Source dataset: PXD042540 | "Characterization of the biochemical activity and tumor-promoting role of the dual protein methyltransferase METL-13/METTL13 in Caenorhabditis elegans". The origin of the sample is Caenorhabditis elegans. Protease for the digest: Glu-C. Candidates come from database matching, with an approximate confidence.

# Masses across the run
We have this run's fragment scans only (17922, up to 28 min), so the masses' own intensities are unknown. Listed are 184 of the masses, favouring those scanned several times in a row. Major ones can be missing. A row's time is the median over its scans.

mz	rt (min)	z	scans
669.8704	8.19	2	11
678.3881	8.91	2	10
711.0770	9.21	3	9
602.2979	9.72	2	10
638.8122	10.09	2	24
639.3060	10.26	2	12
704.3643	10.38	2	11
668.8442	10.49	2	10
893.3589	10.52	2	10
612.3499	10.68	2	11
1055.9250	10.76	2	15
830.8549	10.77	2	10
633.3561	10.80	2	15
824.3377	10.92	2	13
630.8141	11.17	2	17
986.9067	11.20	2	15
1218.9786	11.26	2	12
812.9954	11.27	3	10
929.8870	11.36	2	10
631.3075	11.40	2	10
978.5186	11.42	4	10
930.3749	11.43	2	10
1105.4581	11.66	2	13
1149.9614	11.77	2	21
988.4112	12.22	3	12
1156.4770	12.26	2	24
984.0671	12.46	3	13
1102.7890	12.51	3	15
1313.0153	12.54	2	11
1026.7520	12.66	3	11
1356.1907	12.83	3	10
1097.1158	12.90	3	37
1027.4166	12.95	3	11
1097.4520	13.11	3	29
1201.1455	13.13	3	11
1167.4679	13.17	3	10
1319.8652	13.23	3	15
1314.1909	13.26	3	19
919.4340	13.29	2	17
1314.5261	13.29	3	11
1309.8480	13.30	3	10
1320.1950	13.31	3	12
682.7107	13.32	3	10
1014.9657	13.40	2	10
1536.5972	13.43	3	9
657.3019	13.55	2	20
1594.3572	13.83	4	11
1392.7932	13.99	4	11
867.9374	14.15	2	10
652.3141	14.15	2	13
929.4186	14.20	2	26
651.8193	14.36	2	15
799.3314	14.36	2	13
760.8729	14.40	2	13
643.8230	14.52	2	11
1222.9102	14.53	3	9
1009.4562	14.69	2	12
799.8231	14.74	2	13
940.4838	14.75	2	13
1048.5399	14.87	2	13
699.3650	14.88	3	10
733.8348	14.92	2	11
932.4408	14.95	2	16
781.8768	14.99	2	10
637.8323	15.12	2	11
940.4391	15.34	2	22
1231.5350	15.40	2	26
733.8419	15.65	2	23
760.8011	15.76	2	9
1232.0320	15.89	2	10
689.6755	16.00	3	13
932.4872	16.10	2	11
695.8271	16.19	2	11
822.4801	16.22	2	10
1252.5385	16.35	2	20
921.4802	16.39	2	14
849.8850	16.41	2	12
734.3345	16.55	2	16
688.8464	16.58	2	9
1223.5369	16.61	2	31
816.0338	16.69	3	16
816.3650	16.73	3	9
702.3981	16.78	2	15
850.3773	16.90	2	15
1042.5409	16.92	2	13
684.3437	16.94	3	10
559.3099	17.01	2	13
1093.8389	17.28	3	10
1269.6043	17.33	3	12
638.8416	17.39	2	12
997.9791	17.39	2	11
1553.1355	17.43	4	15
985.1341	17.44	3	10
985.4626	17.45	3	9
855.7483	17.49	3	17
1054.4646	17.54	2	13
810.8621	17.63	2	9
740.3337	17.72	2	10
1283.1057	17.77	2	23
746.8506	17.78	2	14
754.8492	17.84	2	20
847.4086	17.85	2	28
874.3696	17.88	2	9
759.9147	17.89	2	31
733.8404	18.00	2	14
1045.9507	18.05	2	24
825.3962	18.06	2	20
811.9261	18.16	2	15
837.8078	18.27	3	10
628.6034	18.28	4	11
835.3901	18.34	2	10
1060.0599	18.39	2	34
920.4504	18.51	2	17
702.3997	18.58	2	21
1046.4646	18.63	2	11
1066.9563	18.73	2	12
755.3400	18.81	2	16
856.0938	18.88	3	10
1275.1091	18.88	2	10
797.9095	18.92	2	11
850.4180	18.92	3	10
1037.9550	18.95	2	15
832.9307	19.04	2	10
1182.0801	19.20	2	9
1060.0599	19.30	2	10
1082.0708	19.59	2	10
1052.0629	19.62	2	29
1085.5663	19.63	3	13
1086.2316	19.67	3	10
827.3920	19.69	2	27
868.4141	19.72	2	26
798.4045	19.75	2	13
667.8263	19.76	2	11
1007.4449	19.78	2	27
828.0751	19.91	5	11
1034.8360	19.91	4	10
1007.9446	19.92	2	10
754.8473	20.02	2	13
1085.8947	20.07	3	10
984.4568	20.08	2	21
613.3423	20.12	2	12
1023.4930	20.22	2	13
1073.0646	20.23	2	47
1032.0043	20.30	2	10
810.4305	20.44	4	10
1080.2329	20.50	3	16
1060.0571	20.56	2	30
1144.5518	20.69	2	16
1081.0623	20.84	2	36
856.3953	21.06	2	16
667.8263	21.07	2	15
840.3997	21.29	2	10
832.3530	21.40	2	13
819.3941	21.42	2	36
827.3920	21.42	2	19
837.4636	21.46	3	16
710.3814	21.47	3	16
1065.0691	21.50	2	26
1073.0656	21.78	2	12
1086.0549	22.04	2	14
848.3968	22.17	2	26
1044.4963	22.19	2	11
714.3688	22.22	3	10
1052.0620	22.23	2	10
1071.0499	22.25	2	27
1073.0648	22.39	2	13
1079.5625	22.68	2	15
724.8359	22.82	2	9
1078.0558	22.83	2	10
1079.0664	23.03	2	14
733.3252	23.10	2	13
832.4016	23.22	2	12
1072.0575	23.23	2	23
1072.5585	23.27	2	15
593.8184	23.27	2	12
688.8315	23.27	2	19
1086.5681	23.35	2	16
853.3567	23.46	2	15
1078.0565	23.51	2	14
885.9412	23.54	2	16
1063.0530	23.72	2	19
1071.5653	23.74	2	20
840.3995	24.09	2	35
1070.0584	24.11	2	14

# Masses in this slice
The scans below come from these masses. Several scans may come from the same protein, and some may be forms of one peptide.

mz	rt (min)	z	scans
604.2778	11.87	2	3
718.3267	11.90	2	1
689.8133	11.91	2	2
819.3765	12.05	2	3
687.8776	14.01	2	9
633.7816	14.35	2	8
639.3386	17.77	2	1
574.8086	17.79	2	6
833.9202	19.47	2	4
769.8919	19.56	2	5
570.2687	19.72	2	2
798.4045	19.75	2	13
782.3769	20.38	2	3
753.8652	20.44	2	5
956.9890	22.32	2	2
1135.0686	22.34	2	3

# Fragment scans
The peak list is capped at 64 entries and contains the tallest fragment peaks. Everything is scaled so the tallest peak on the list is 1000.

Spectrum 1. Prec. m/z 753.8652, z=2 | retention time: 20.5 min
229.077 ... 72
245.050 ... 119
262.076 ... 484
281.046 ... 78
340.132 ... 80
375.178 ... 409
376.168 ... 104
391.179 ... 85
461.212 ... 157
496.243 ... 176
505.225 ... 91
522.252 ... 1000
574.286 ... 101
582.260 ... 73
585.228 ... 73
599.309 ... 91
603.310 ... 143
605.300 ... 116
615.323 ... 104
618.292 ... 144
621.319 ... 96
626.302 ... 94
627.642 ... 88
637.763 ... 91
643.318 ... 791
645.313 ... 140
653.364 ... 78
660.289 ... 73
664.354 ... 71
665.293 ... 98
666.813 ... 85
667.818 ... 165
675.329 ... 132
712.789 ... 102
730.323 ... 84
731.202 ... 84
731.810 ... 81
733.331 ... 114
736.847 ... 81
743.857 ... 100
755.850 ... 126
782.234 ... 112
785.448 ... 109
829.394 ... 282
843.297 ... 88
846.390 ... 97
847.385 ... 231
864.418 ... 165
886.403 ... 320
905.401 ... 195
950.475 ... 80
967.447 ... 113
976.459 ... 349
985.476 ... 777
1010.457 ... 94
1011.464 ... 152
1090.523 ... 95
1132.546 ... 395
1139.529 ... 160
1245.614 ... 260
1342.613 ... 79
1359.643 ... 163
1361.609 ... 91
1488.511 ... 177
Peak identities: {"y3": 375.18, "y4": 522.25, "y5": 621.32, "y10": 1139.53, "b9": 886.40, "b10": 985.48, "b11": 1132.55, "b12": 1245.61, "b13": 1359.64, "y4-NH3": 505.23, "y5-H2O": 603.31, "y6-NH3": 675.33, "y8-NH3": 846.39, "b6-H2O": 626.30, "b10-H2O": 967.45, "b13-NH3": 1342.61}
Best candidate: GVPNEFNGAVFINE - probable, 90%

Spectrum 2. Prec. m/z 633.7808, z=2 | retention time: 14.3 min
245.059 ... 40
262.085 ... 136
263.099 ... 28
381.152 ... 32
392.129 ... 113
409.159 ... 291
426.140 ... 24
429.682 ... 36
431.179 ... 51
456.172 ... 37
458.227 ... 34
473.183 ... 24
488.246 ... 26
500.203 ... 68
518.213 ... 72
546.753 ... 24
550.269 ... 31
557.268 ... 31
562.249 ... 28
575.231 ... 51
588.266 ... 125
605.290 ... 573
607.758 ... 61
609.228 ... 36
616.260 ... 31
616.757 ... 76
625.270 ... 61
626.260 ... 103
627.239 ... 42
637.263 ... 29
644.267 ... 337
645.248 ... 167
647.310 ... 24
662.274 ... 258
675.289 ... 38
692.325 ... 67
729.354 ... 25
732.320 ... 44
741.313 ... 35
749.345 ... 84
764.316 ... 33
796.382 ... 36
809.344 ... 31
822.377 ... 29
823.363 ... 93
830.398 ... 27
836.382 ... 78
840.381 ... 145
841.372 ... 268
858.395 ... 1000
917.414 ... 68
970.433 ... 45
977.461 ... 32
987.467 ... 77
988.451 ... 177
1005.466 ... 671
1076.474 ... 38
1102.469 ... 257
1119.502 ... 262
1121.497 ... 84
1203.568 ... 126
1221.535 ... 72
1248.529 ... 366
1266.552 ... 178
Peak identities: {"y5": 605.29, "y6": 692.33, "y7": 749.35, "y8": 836.38, "b6": 518.21, "b7": 575.23, "b8": 662.27, "b10": 858.40, "b11": 1005.47, "b12": 1119.50, "y5-NH3": 588.27, "y6-NH3": 675.29, "y7-NH3": 732.32, "b6-H2O": 500.20, "b8-H2O": 644.27, "b8-NH3": 645.25, "b9-H2O": 741.31, "b10-H2O": 840.38, "b10-NH3": 841.37, "b11-H2O": 987.47, "b11-NH3": 988.45, "b12-NH3": 1102.47, "a10": 830.40, "a11": 977.46, "p-NH3 2+": 625.27, "p": 1266.55}
Best candidate: TTGGNSGSPVFNE - confident, 99%

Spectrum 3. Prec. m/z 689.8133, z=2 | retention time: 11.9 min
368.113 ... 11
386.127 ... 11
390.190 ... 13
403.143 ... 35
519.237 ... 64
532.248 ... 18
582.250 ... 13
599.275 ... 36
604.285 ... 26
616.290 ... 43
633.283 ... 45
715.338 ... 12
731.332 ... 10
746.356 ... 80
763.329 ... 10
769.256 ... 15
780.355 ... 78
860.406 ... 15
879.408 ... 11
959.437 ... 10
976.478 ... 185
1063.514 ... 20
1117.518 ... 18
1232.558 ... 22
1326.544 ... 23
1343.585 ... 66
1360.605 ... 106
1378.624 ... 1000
Peak identities: {"y4": 519.24, "y5": 633.28, "y6": 780.36, "y7": 879.41, "y8": 976.48, "y9": 1063.51, "y9 2+": 532.25, "y11 2+": 604.29, "b7": 599.28, "b8": 746.36, "b9": 860.41, "b11": 1117.52, "b12 2+": 616.29, "y6-NH3": 763.33, "y8-NH3": 959.44, "b5-NH3": 386.13, "b7-NH3": 582.25, "p": 1378.62}
Best candidate: GNSGSPVFNEKNE - confident, 99%

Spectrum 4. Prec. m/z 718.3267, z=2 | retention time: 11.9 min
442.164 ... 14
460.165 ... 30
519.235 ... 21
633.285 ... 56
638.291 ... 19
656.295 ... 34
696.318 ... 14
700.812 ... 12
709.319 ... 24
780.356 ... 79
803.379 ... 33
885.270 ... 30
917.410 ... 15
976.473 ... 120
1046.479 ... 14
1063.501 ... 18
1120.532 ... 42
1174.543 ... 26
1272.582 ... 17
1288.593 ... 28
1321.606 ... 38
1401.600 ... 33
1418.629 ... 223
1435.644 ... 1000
Compared with scan 3, the neutral mass is about 57.03 Da heavier. The peaks in common include that scan's y4, y5, y6, y8 and y9. Shifted by that mass: scan 3's b7 to 656.30 (b8 here), b8 to 803.38 (b9 here), b11 to 1174.54 (b12 here).
Peak identities: {"y4": 519.24, "y5": 633.29, "y6": 780.36, "y8": 976.47, "y9": 1063.50, "y10": 1120.53, "y12": 1321.61, "b8": 656.30, "b9": 803.38, "b10": 917.41, "b12": 1174.54, "b13": 1288.59, "y9-NH3": 1046.48, "b6-H2O": 442.16, "b8-H2O": 638.29, "p-H2O 2+": 709.32, "p": 1435.64}
Best candidate: GGNSGSPVFNEKNE - confident, 99%

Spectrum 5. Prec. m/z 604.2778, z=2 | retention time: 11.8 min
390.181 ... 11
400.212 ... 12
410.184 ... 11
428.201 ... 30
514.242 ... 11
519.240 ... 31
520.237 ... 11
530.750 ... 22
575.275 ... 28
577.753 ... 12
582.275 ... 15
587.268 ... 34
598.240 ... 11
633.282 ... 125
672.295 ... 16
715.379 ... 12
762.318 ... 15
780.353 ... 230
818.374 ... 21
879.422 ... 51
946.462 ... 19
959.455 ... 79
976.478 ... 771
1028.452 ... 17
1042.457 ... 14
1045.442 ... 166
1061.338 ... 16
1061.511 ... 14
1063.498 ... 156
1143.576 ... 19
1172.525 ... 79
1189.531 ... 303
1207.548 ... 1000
Relative to scan 3, this peptide measures about 171.07 Da lighter. Recurring here: that scan's y4, y5, y6, y7, y8 and y9. Shifted by that mass, divided by the ion's charge: scan 3's b8 to 575.28 (b6 here), b11 to 946.46 (b9 here), b12 2+ to 530.75 (b10 2+ here).
Peak identities: {"y4": 519.24, "y5": 633.28, "y6": 780.35, "y7": 879.42, "y8": 976.48, "y9": 1063.50, "b6": 575.28, "b8": 818.37, "b9": 946.46, "b10 2+": 530.75, "y8-NH3": 959.46, "b7-NH3": 672.30, "PVFNEK internal": 715.38}
Best candidate: SGSPVFNEKNE - confident, 99%

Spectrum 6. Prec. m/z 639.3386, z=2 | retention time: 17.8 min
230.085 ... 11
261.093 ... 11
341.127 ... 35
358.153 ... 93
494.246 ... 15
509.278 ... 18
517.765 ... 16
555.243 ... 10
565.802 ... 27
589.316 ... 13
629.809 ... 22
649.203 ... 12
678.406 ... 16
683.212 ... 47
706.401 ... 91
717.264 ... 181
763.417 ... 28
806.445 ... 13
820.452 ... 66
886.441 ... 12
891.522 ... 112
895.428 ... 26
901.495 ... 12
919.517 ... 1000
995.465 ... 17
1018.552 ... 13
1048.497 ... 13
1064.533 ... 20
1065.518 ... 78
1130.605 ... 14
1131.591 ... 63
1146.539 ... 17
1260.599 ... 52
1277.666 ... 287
Peak identities: {"y10": 1065.52, "b6": 706.40, "b7": 763.42, "b8": 820.45, "b9": 919.52, "b11": 1130.61, "b11 2+": 565.80, "y6-NH3": 555.24, "y10-NH3": 1048.50, "b9-H2O": 901.50, "a6": 678.41, "a9": 891.52, "p": 1277.67, "GIHW internal": 494.25}
Best candidate: VIGIHWGGVPNE - confident, 99%

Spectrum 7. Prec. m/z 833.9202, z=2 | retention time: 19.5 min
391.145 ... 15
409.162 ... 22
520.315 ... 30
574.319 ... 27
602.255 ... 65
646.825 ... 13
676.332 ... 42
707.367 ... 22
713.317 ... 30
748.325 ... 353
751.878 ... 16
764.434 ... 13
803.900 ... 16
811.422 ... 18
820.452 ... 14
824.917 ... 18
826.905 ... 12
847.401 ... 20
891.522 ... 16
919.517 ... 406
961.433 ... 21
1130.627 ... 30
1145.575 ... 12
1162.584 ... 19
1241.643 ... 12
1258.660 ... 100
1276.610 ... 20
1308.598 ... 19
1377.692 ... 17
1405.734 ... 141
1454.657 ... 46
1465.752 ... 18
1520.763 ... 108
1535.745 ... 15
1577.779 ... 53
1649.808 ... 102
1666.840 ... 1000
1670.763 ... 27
Against scan 6, this peptide measures about 389.16 Da heavier. Recurring here: that scan's b8, b9 and b11. Shifted by that mass: scan 6's y10 to 1454.66 (y14 here).
Peak identities: {"y7": 748.33, "y8": 847.40, "y10": 961.43, "y14": 1454.66, "b5": 520.32, "b8": 820.45, "b9": 919.52, "b11": 1130.63, "b14": 1520.76, "b15": 1577.78, "b12-H2O": 1241.64, "b14-H2O 2+": 751.88, "a9": 891.52, "p-H2O 2+": 824.92, "p": 1666.84, "PNEFN internal": 602.26}
Best candidate: VIGIHWGGVPNEFNGA - confident, 99%

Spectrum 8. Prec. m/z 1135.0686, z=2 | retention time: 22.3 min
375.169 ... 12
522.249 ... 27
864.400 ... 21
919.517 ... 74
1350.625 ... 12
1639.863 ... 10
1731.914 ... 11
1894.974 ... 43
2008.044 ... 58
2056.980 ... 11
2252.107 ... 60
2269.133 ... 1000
Against scan 7, this peptide measures about 602.30 Da heavier. Shared peaks include that scan's b9. Moved by the same mass: scan 7's y7 to 1350.63 (y12 here), y14 to 2056.98 (y19 here).
Peak identities: {"y4": 522.25, "y12": 1350.63, "y19": 2056.98, "b9": 919.52, "b18": 1894.97, "b19": 2008.04, "p": 2269.13}
Best candidate: VIGIHWGGVPNEFNGAVFINE - probable, 90%

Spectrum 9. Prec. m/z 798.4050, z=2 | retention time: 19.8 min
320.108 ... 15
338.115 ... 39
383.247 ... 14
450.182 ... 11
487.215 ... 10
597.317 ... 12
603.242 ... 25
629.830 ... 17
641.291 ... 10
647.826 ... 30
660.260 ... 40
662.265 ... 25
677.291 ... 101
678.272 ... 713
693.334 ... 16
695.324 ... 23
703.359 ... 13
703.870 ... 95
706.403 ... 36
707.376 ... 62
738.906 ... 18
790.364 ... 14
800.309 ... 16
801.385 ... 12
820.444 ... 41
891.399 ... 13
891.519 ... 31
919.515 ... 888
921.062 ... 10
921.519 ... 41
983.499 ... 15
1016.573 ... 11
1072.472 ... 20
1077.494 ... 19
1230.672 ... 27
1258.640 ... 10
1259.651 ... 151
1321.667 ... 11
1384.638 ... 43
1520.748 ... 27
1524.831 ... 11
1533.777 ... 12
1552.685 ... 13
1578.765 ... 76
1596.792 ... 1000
Relative to scan 7, the neutral mass is about 71.03 Da lighter. The peaks in common include that scan's b8, b9 and b14. Moved by the same mass: that scan's y7 to 677.29 (y6 here).
Peak identities: {"y6": 677.29, "b6": 706.40, "b8": 820.44, "b9": 919.52, "b10": 1016.57, "b12": 1259.65, "b13 2+": 703.87, "b14": 1520.75, "y6-NH3": 660.26, "a9": 891.52}
Best candidate: VIGIHWGGVPNEFNG - confident, 99%

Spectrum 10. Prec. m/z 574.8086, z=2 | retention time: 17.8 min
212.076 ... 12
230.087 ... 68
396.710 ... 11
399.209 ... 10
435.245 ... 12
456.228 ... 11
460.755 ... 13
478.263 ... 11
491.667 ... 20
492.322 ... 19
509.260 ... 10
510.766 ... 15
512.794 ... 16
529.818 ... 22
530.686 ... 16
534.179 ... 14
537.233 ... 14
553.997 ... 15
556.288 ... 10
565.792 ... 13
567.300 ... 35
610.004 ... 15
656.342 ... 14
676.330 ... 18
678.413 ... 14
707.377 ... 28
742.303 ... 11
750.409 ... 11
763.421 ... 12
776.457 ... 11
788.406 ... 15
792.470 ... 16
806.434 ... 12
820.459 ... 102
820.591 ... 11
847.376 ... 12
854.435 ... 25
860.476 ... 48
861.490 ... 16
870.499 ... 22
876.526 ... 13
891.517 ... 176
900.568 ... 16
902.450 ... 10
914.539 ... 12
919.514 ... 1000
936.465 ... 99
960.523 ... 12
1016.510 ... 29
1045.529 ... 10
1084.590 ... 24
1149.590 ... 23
Peak identities: {"y9": 936.47, "b7": 763.42, "b8": 820.46, "b9": 919.51, "a9": 891.52}
Best candidate: VIGIHWGGVPN - possible, 40%

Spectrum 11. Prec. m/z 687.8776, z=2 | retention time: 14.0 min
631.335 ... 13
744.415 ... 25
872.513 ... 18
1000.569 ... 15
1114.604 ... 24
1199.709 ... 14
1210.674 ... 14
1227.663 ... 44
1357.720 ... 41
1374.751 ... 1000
Peak identities: {"b5": 631.34, "b6": 744.42, "b7": 872.51, "b8": 1000.57, "b9": 1114.60, "b10-NH3": 1210.67, "p": 1374.75}
Best candidate: NVRNFLKQNIE - probable, 90%

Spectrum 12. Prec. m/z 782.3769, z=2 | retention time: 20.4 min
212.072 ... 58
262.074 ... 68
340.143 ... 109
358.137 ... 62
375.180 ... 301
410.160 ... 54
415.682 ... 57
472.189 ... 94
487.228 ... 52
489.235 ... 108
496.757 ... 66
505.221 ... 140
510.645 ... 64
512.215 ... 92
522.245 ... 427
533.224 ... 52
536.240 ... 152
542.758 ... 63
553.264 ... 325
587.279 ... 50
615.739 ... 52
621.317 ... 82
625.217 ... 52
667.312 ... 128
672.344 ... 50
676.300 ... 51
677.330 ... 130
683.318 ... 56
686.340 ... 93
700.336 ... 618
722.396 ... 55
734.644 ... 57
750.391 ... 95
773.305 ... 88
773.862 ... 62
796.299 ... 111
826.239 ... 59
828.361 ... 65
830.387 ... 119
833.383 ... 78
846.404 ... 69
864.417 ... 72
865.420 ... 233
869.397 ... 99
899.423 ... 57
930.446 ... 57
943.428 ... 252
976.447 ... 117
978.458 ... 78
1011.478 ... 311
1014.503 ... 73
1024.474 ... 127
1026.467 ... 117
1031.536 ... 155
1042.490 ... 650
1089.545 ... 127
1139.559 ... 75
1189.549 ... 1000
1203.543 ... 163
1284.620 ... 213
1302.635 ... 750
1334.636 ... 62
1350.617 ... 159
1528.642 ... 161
Compared with scan 1, this peptide measures about 57.02 Da heavier. The peaks in common include that scan's y3, y4 and y5. Shifted by that mass: scan 1's b9 to 943.43 (b10 here), b10 to 1042.49 (b11 here), b11 to 1189.55 (b12 here), b12 to 1302.64 (b13 here).
Peak identities: {"y3": 375.18, "y4": 522.25, "y5": 621.32, "y12": 1350.62, "b10": 943.43, "b11": 1042.49, "b12": 1189.55, "b13": 1302.64, "y4-NH3": 505.22, "y8-NH3": 846.40, "b6-H2O": 536.24, "b7-H2O": 683.32, "b11-H2O": 1024.47, "b13-H2O": 1284.62, "p-NH3 2+": 773.86}
Best candidate: GGVPNEFNGAVFINE - probable, 90%

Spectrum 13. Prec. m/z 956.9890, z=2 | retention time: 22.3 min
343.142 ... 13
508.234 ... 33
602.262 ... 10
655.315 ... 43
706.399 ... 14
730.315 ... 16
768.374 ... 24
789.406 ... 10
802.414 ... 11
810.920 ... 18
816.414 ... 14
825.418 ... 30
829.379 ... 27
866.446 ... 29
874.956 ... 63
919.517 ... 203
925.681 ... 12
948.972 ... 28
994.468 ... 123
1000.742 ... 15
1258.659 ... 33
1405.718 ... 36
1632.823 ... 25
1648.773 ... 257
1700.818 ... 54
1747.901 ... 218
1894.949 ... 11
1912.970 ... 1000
Compared with scan 7, this peptide measures about 246.14 Da heavier. Recurring here: scan 7's b9. Shifted by that mass: that scan's y7 to 994.47 (y9 here), y14 to 1700.82 (y16 here).
Peak identities: {"y9": 994.47, "y16": 1700.82, "b6": 706.40, "b9": 919.52, "b15 2+": 789.41, "b17": 1747.90, "b16-NH3 2+": 816.41, "p": 1912.97, "PNEFN internal": 602.26}
Best candidate: VIGIHWGGVPNEFNGAVF - probable, 90%

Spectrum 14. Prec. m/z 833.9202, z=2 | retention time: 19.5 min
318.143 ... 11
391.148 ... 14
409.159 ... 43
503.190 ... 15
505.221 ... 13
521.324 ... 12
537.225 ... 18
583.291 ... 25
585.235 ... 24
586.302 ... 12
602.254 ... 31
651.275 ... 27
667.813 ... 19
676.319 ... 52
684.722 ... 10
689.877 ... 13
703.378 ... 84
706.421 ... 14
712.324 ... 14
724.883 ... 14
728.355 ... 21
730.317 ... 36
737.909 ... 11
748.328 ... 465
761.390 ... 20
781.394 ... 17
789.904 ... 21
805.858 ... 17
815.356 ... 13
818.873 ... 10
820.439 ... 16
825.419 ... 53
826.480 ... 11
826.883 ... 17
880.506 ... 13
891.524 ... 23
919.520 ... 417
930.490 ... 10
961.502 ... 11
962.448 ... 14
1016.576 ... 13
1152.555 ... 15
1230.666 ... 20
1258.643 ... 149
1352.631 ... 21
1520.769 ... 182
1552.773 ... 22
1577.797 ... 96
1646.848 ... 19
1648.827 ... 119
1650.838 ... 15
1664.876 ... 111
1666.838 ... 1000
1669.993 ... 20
The same precursor as scan 7 and at about the same time. Recurring here: that scan's b8, b9, b14, b15 and y7.
Peak identities: {"y5": 537.23, "y6": 651.28, "y7": 748.33, "b8": 820.44, "b9": 919.52, "b10": 1016.58, "b14": 1520.77, "b15": 1577.80, "y7-H2O": 730.32, "a9": 891.52, "p-NH3 2+": 825.42, "p": 1666.84, "PNEFN internal": 602.25}
Best candidate: VIGIHWGGVPNEFNGA - probable, 90%

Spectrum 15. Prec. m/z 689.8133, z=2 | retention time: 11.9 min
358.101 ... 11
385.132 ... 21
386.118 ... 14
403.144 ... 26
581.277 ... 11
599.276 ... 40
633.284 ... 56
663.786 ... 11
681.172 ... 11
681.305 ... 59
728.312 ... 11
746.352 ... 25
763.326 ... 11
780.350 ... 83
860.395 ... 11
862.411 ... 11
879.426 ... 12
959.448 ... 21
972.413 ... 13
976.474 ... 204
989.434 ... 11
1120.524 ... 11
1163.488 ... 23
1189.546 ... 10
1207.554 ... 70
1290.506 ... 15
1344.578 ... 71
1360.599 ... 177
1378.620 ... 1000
Same precursor as scan 3 and at about the same time. The peaks in common include scan 3's b7, b8, b9, y5, y6, y7 and y8.
Peak identities: {"y5": 633.28, "y6": 780.35, "y7": 879.43, "y8": 976.47, "y10": 1120.52, "y11": 1207.55, "b7": 599.28, "b8": 746.35, "b9": 860.40, "b10": 989.43, "y6-NH3": 763.33, "y7-NH3": 862.41, "y8-NH3": 959.45, "y11-H2O": 1189.55, "b7-H2O": 581.28, "b10-NH3": 972.41, "p-NH3 2+": 681.31, "p": 1378.62}
Best candidate: GNSGSPVFNEKNE - confident, 99%

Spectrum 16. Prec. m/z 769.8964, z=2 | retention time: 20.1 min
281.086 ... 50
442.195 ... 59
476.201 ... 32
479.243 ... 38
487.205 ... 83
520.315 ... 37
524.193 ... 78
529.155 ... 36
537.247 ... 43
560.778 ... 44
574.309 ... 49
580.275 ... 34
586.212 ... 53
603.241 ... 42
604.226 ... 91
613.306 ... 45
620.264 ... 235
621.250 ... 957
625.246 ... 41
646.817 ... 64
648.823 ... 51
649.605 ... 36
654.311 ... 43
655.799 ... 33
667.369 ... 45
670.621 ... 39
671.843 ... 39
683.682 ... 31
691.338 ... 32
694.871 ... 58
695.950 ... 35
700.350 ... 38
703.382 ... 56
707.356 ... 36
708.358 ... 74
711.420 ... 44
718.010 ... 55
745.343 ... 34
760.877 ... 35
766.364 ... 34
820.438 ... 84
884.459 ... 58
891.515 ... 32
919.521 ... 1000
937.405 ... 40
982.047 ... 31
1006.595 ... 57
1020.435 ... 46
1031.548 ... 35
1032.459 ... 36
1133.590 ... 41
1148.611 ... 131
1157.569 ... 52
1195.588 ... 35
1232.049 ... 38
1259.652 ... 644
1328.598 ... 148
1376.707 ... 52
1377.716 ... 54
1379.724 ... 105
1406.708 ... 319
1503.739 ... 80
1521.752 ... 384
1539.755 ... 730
Against scan 9, the neutral mass is about 57.02 Da lighter. Recurring here: that scan's b8, b9 and b12. Shifted by that mass: scan 9's y6 to 620.26 (y5 here).
Peak identities: {"y5": 620.26, "b5": 520.32, "b8": 820.44, "b9": 919.52, "b12": 1259.65, "b13": 1406.71, "y5-NH3": 603.24, "b13-H2O 2+": 694.87, "a9": 891.52, "p-H2O 2+": 760.88}
Best candidate: VIGIHWGGVPNEFN - likely, 65%

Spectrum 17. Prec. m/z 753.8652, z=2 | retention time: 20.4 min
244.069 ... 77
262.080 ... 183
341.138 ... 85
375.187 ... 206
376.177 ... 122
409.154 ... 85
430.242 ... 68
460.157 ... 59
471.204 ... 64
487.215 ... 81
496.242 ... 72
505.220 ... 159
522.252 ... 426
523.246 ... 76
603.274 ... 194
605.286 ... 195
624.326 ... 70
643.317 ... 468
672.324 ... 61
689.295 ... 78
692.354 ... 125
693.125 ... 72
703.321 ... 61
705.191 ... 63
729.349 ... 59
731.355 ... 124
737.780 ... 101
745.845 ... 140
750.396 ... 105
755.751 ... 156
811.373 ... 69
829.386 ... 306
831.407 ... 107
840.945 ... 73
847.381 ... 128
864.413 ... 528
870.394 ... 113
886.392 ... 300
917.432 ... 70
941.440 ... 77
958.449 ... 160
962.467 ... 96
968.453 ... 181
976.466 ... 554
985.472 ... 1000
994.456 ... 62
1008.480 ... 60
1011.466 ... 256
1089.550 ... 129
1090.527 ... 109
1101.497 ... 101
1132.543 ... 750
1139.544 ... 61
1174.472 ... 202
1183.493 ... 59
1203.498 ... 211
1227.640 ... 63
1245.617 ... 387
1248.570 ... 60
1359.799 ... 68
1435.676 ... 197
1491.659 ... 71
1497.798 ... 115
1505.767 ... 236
The same precursor as scan 1 and at about the same time. The peaks in common include scan 1's b9, b10, b11, b12, y3, y4 and y10.
Peak identities: {"y3": 375.19, "y4": 522.25, "y6": 692.35, "y10": 1139.54, "b9": 886.39, "b10": 985.47, "b11": 1132.54, "b12": 1245.62, "y4-NH3": 505.22, "b10-NH3": 968.45, "b12-H2O": 1227.64}
Best candidate: GVPNEFNGAVFINE - probable, 90%

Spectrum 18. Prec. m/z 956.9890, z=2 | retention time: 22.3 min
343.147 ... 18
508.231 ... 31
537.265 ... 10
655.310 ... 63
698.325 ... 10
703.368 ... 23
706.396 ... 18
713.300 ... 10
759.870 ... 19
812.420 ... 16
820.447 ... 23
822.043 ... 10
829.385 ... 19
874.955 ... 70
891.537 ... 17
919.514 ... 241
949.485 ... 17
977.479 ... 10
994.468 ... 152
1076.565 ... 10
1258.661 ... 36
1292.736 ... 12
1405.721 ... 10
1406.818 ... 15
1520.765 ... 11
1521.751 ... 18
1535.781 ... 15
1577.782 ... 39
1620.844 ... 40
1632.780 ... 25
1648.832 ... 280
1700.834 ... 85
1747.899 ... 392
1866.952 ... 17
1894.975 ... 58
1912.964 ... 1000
The same precursor as scan 13 and at about the same time. Shared peaks include that scan's b6, b9, b17, y9 and y16.
Peak identities: {"y9": 994.47, "y16": 1700.83, "b6": 706.40, "b8": 820.45, "b9": 919.51, "b14": 1520.77, "b15": 1577.78, "b16": 1648.83, "b17": 1747.90, "p": 1912.96}
Best candidate: VIGIHWGGVPNEFNGAVF - probable, 90%

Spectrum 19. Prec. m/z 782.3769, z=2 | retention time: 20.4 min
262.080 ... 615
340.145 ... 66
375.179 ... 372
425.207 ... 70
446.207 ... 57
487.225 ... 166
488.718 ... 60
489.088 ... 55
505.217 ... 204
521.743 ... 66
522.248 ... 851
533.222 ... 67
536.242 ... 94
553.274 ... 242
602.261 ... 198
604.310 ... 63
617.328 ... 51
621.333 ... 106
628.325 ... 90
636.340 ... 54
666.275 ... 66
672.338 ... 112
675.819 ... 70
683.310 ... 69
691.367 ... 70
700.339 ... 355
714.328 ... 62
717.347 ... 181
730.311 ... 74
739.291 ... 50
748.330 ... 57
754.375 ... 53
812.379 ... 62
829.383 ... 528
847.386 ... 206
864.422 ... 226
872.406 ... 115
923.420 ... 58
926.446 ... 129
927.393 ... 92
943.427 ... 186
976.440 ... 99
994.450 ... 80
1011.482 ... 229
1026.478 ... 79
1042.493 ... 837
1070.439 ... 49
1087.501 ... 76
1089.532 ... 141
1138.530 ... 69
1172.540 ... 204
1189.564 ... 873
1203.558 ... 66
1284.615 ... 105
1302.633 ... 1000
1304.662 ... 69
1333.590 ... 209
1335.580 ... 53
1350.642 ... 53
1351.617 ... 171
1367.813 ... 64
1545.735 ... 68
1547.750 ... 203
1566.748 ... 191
The same precursor as scan 12 and at about the same time. Recurring here: scan 12's b10, b11, b12, b13, y4 and y12.
Peak identities: {"y4": 522.25, "y5": 621.33, "y12": 1350.64, "b5": 425.21, "b9": 872.41, "b10": 943.43, "b11": 1042.49, "b12": 1189.56, "b13": 1302.63, "y12-NH3": 1333.59, "b6-H2O": 536.24, "b7-H2O": 683.31, "b12-NH3": 1172.54, "b13-H2O": 1284.62, "PNEFN internal": 602.26}
Best candidate: GGVPNEFNGAVFINE - confident, 99%

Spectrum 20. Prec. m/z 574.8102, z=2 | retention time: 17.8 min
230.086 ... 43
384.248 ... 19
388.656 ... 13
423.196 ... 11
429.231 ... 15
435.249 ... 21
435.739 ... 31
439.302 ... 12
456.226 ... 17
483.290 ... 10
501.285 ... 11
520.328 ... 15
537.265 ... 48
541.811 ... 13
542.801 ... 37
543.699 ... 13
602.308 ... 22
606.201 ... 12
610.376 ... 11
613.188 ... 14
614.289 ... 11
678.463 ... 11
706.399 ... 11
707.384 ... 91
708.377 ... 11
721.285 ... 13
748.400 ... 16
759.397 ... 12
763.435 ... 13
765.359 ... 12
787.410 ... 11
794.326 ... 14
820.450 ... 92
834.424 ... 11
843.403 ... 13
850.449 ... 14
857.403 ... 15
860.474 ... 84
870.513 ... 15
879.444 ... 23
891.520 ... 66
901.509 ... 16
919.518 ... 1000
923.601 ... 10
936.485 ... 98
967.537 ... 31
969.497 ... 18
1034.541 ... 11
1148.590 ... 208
Relative to scan 6, the neutral mass is about 129.06 Da lighter. The peaks in common include scan 6's b6, b7, b8 and b9.
Peak identities: {"y8": 879.44, "y9": 936.49, "b5": 520.33, "b6": 706.40, "b7": 763.44, "b8": 820.45, "b9": 919.52, "b9-H2O": 901.51, "a9": 891.52}
Best candidate: VIGIHWGGVPN - confident, 99%

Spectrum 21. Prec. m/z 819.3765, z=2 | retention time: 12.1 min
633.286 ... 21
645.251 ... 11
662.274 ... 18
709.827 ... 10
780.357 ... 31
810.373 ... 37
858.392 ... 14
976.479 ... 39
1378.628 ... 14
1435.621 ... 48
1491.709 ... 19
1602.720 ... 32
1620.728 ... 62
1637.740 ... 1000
Against scan 4, the neutral mass is about 202.10 Da heavier. The peaks in common include scan 4's y5, y6 and y8. Moved by the same mass: scan 4's b8 to 858.39 (b10 here).
Peak identities: {"y5": 633.29, "y6": 780.36, "y8": 976.48, "y13": 1378.63, "b8": 662.27, "b10": 858.39, "b8-NH3": 645.25, "p-H2O 2+": 810.37, "p": 1637.74}
Best candidate: TTGGNSGSPVFNEKNE - probable, 90%

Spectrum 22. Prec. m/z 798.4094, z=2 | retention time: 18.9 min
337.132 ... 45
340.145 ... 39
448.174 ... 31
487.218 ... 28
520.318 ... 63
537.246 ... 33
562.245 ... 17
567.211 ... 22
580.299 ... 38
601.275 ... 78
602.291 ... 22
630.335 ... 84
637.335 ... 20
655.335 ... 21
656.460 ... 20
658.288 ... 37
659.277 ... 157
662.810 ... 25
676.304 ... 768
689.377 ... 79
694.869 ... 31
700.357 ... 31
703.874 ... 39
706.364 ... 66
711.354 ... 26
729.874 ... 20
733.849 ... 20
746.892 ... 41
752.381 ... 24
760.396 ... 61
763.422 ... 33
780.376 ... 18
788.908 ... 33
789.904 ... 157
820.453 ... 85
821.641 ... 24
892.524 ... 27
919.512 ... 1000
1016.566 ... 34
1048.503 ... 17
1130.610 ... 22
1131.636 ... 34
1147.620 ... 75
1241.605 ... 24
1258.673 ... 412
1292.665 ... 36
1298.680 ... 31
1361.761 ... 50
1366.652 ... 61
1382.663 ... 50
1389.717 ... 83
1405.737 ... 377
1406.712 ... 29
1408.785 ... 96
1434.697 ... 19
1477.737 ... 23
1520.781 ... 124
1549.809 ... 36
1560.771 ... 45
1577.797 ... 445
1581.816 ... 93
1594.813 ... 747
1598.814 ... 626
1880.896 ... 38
Same precursor as scan 9. The peaks in common include scan 9's b8, b9, b10, b13 2+ and b14.
Peak identities: {"b5": 520.32, "b7": 763.42, "b8": 820.45, "b9": 919.51, "b10": 1016.57, "b11": 1130.61, "b12 2+": 630.34, "b13": 1406.71, "b13 2+": 703.87, "b14": 1520.78, "y4-H2O": 448.17, "y6-H2O": 659.28, "b13-NH3": 1389.72, "b13-H2O 2+": 694.87, "b14-NH3 2+": 752.38, "p-NH3 2+": 789.90}
Best candidate: VIGIHWGGVPNEFNG - confident, 99%

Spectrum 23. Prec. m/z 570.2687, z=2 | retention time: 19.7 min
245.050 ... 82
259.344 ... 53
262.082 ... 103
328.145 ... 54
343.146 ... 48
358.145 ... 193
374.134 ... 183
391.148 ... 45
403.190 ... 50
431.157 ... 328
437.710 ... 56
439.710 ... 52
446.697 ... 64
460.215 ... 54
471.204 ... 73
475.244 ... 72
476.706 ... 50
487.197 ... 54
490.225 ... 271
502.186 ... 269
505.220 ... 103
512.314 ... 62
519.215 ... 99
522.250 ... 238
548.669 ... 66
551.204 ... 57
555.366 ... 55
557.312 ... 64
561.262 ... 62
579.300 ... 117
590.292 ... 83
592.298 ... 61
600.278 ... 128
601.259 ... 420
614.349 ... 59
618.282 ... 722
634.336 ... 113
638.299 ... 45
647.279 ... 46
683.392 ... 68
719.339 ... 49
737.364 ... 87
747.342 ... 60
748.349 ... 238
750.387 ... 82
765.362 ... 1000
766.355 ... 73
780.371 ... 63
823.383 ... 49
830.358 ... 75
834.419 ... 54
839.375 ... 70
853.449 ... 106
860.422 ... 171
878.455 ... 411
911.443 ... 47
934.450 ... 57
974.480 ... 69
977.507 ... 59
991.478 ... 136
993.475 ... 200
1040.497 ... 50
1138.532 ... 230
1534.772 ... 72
Compared with scan 1, this peptide measures about 367.19 Da lighter. Recurring here: scan 1's y4. Moved by the same mass: that scan's b9 to 519.22 (b5 here), b10 to 618.28 (b6 here).
Peak identities: {"y4": 522.25, "b5": 519.22, "b6": 618.28, "y4-NH3": 505.22, "b3-NH3": 374.13, "b4-NH3": 431.16, "b5-NH3": 502.19, "b6-H2O": 600.28, "b6-NH3": 601.26, "b7-H2O": 747.34, "b8-H2O": 860.42, "a6": 590.29, "p-H2O 2+": 561.26}
Best candidate: EFNGAVFINE - probable, 90%

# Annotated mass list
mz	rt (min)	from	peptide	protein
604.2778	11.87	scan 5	SGSPVFNEKNE	sspA of Staphylococcus aureus, a contaminant
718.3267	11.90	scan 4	GGNSGSPVFNEKNE	sspA of Staphylococcus aureus, a contaminant
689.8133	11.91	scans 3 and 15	GNSGSPVFNEKNE	sspA of Staphylococcus aureus, a contaminant
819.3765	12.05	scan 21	TTGGNSGSPVFNEKNE	sspA of Staphylococcus aureus, a contaminant
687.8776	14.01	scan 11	NVRNFLKQNIE	sspA of Staphylococcus aureus, a contaminant
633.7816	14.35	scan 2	TTGGNSGSPVFNE	sspA of Staphylococcus aureus, a contaminant
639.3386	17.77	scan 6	VIGIHWGGVPNE	sspA of Staphylococcus aureus, a contaminant
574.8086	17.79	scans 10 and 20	VIGIHWGGVPN	sspA of Staphylococcus aureus, a contaminant
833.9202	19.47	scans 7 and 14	VIGIHWGGVPNEFNGA	sspA of Staphylococcus aureus, a contaminant
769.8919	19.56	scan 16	VIGIHWGGVPNEFN (uncertain)	sspA of Staphylococcus aureus, a contaminant, if the peptide is right
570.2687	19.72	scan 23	EFNGAVFINE	sspA of Staphylococcus aureus, a contaminant
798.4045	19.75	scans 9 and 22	VIGIHWGGVPNEFNG	sspA of Staphylococcus aureus, a contaminant
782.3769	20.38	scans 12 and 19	GGVPNEFNGAVFINE	sspA of Staphylococcus aureus, a contaminant
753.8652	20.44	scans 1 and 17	GVPNEFNGAVFINE	sspA of Staphylococcus aureus, a contaminant
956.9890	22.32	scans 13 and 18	VIGIHWGGVPNEFNGAVF	sspA of Staphylococcus aureus, a contaminant
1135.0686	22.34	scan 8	VIGIHWGGVPNEFNGAVFINE	sspA of Staphylococcus aureus, a contaminant

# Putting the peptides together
- Scans 1, 2, 3, 4, 5, 6, 7, 8, 9, 11, 12, 13, 14, 15, 17, 18, 19, 20, 21, 22 and 23: 15 peptides of Glutamyl endopeptidase (sspA, P0C1U8, Staphylococcus aureus), a common contaminant. These scans cover residues 232-279 of its 336 residues. Scans 10 and 16 may belong here too.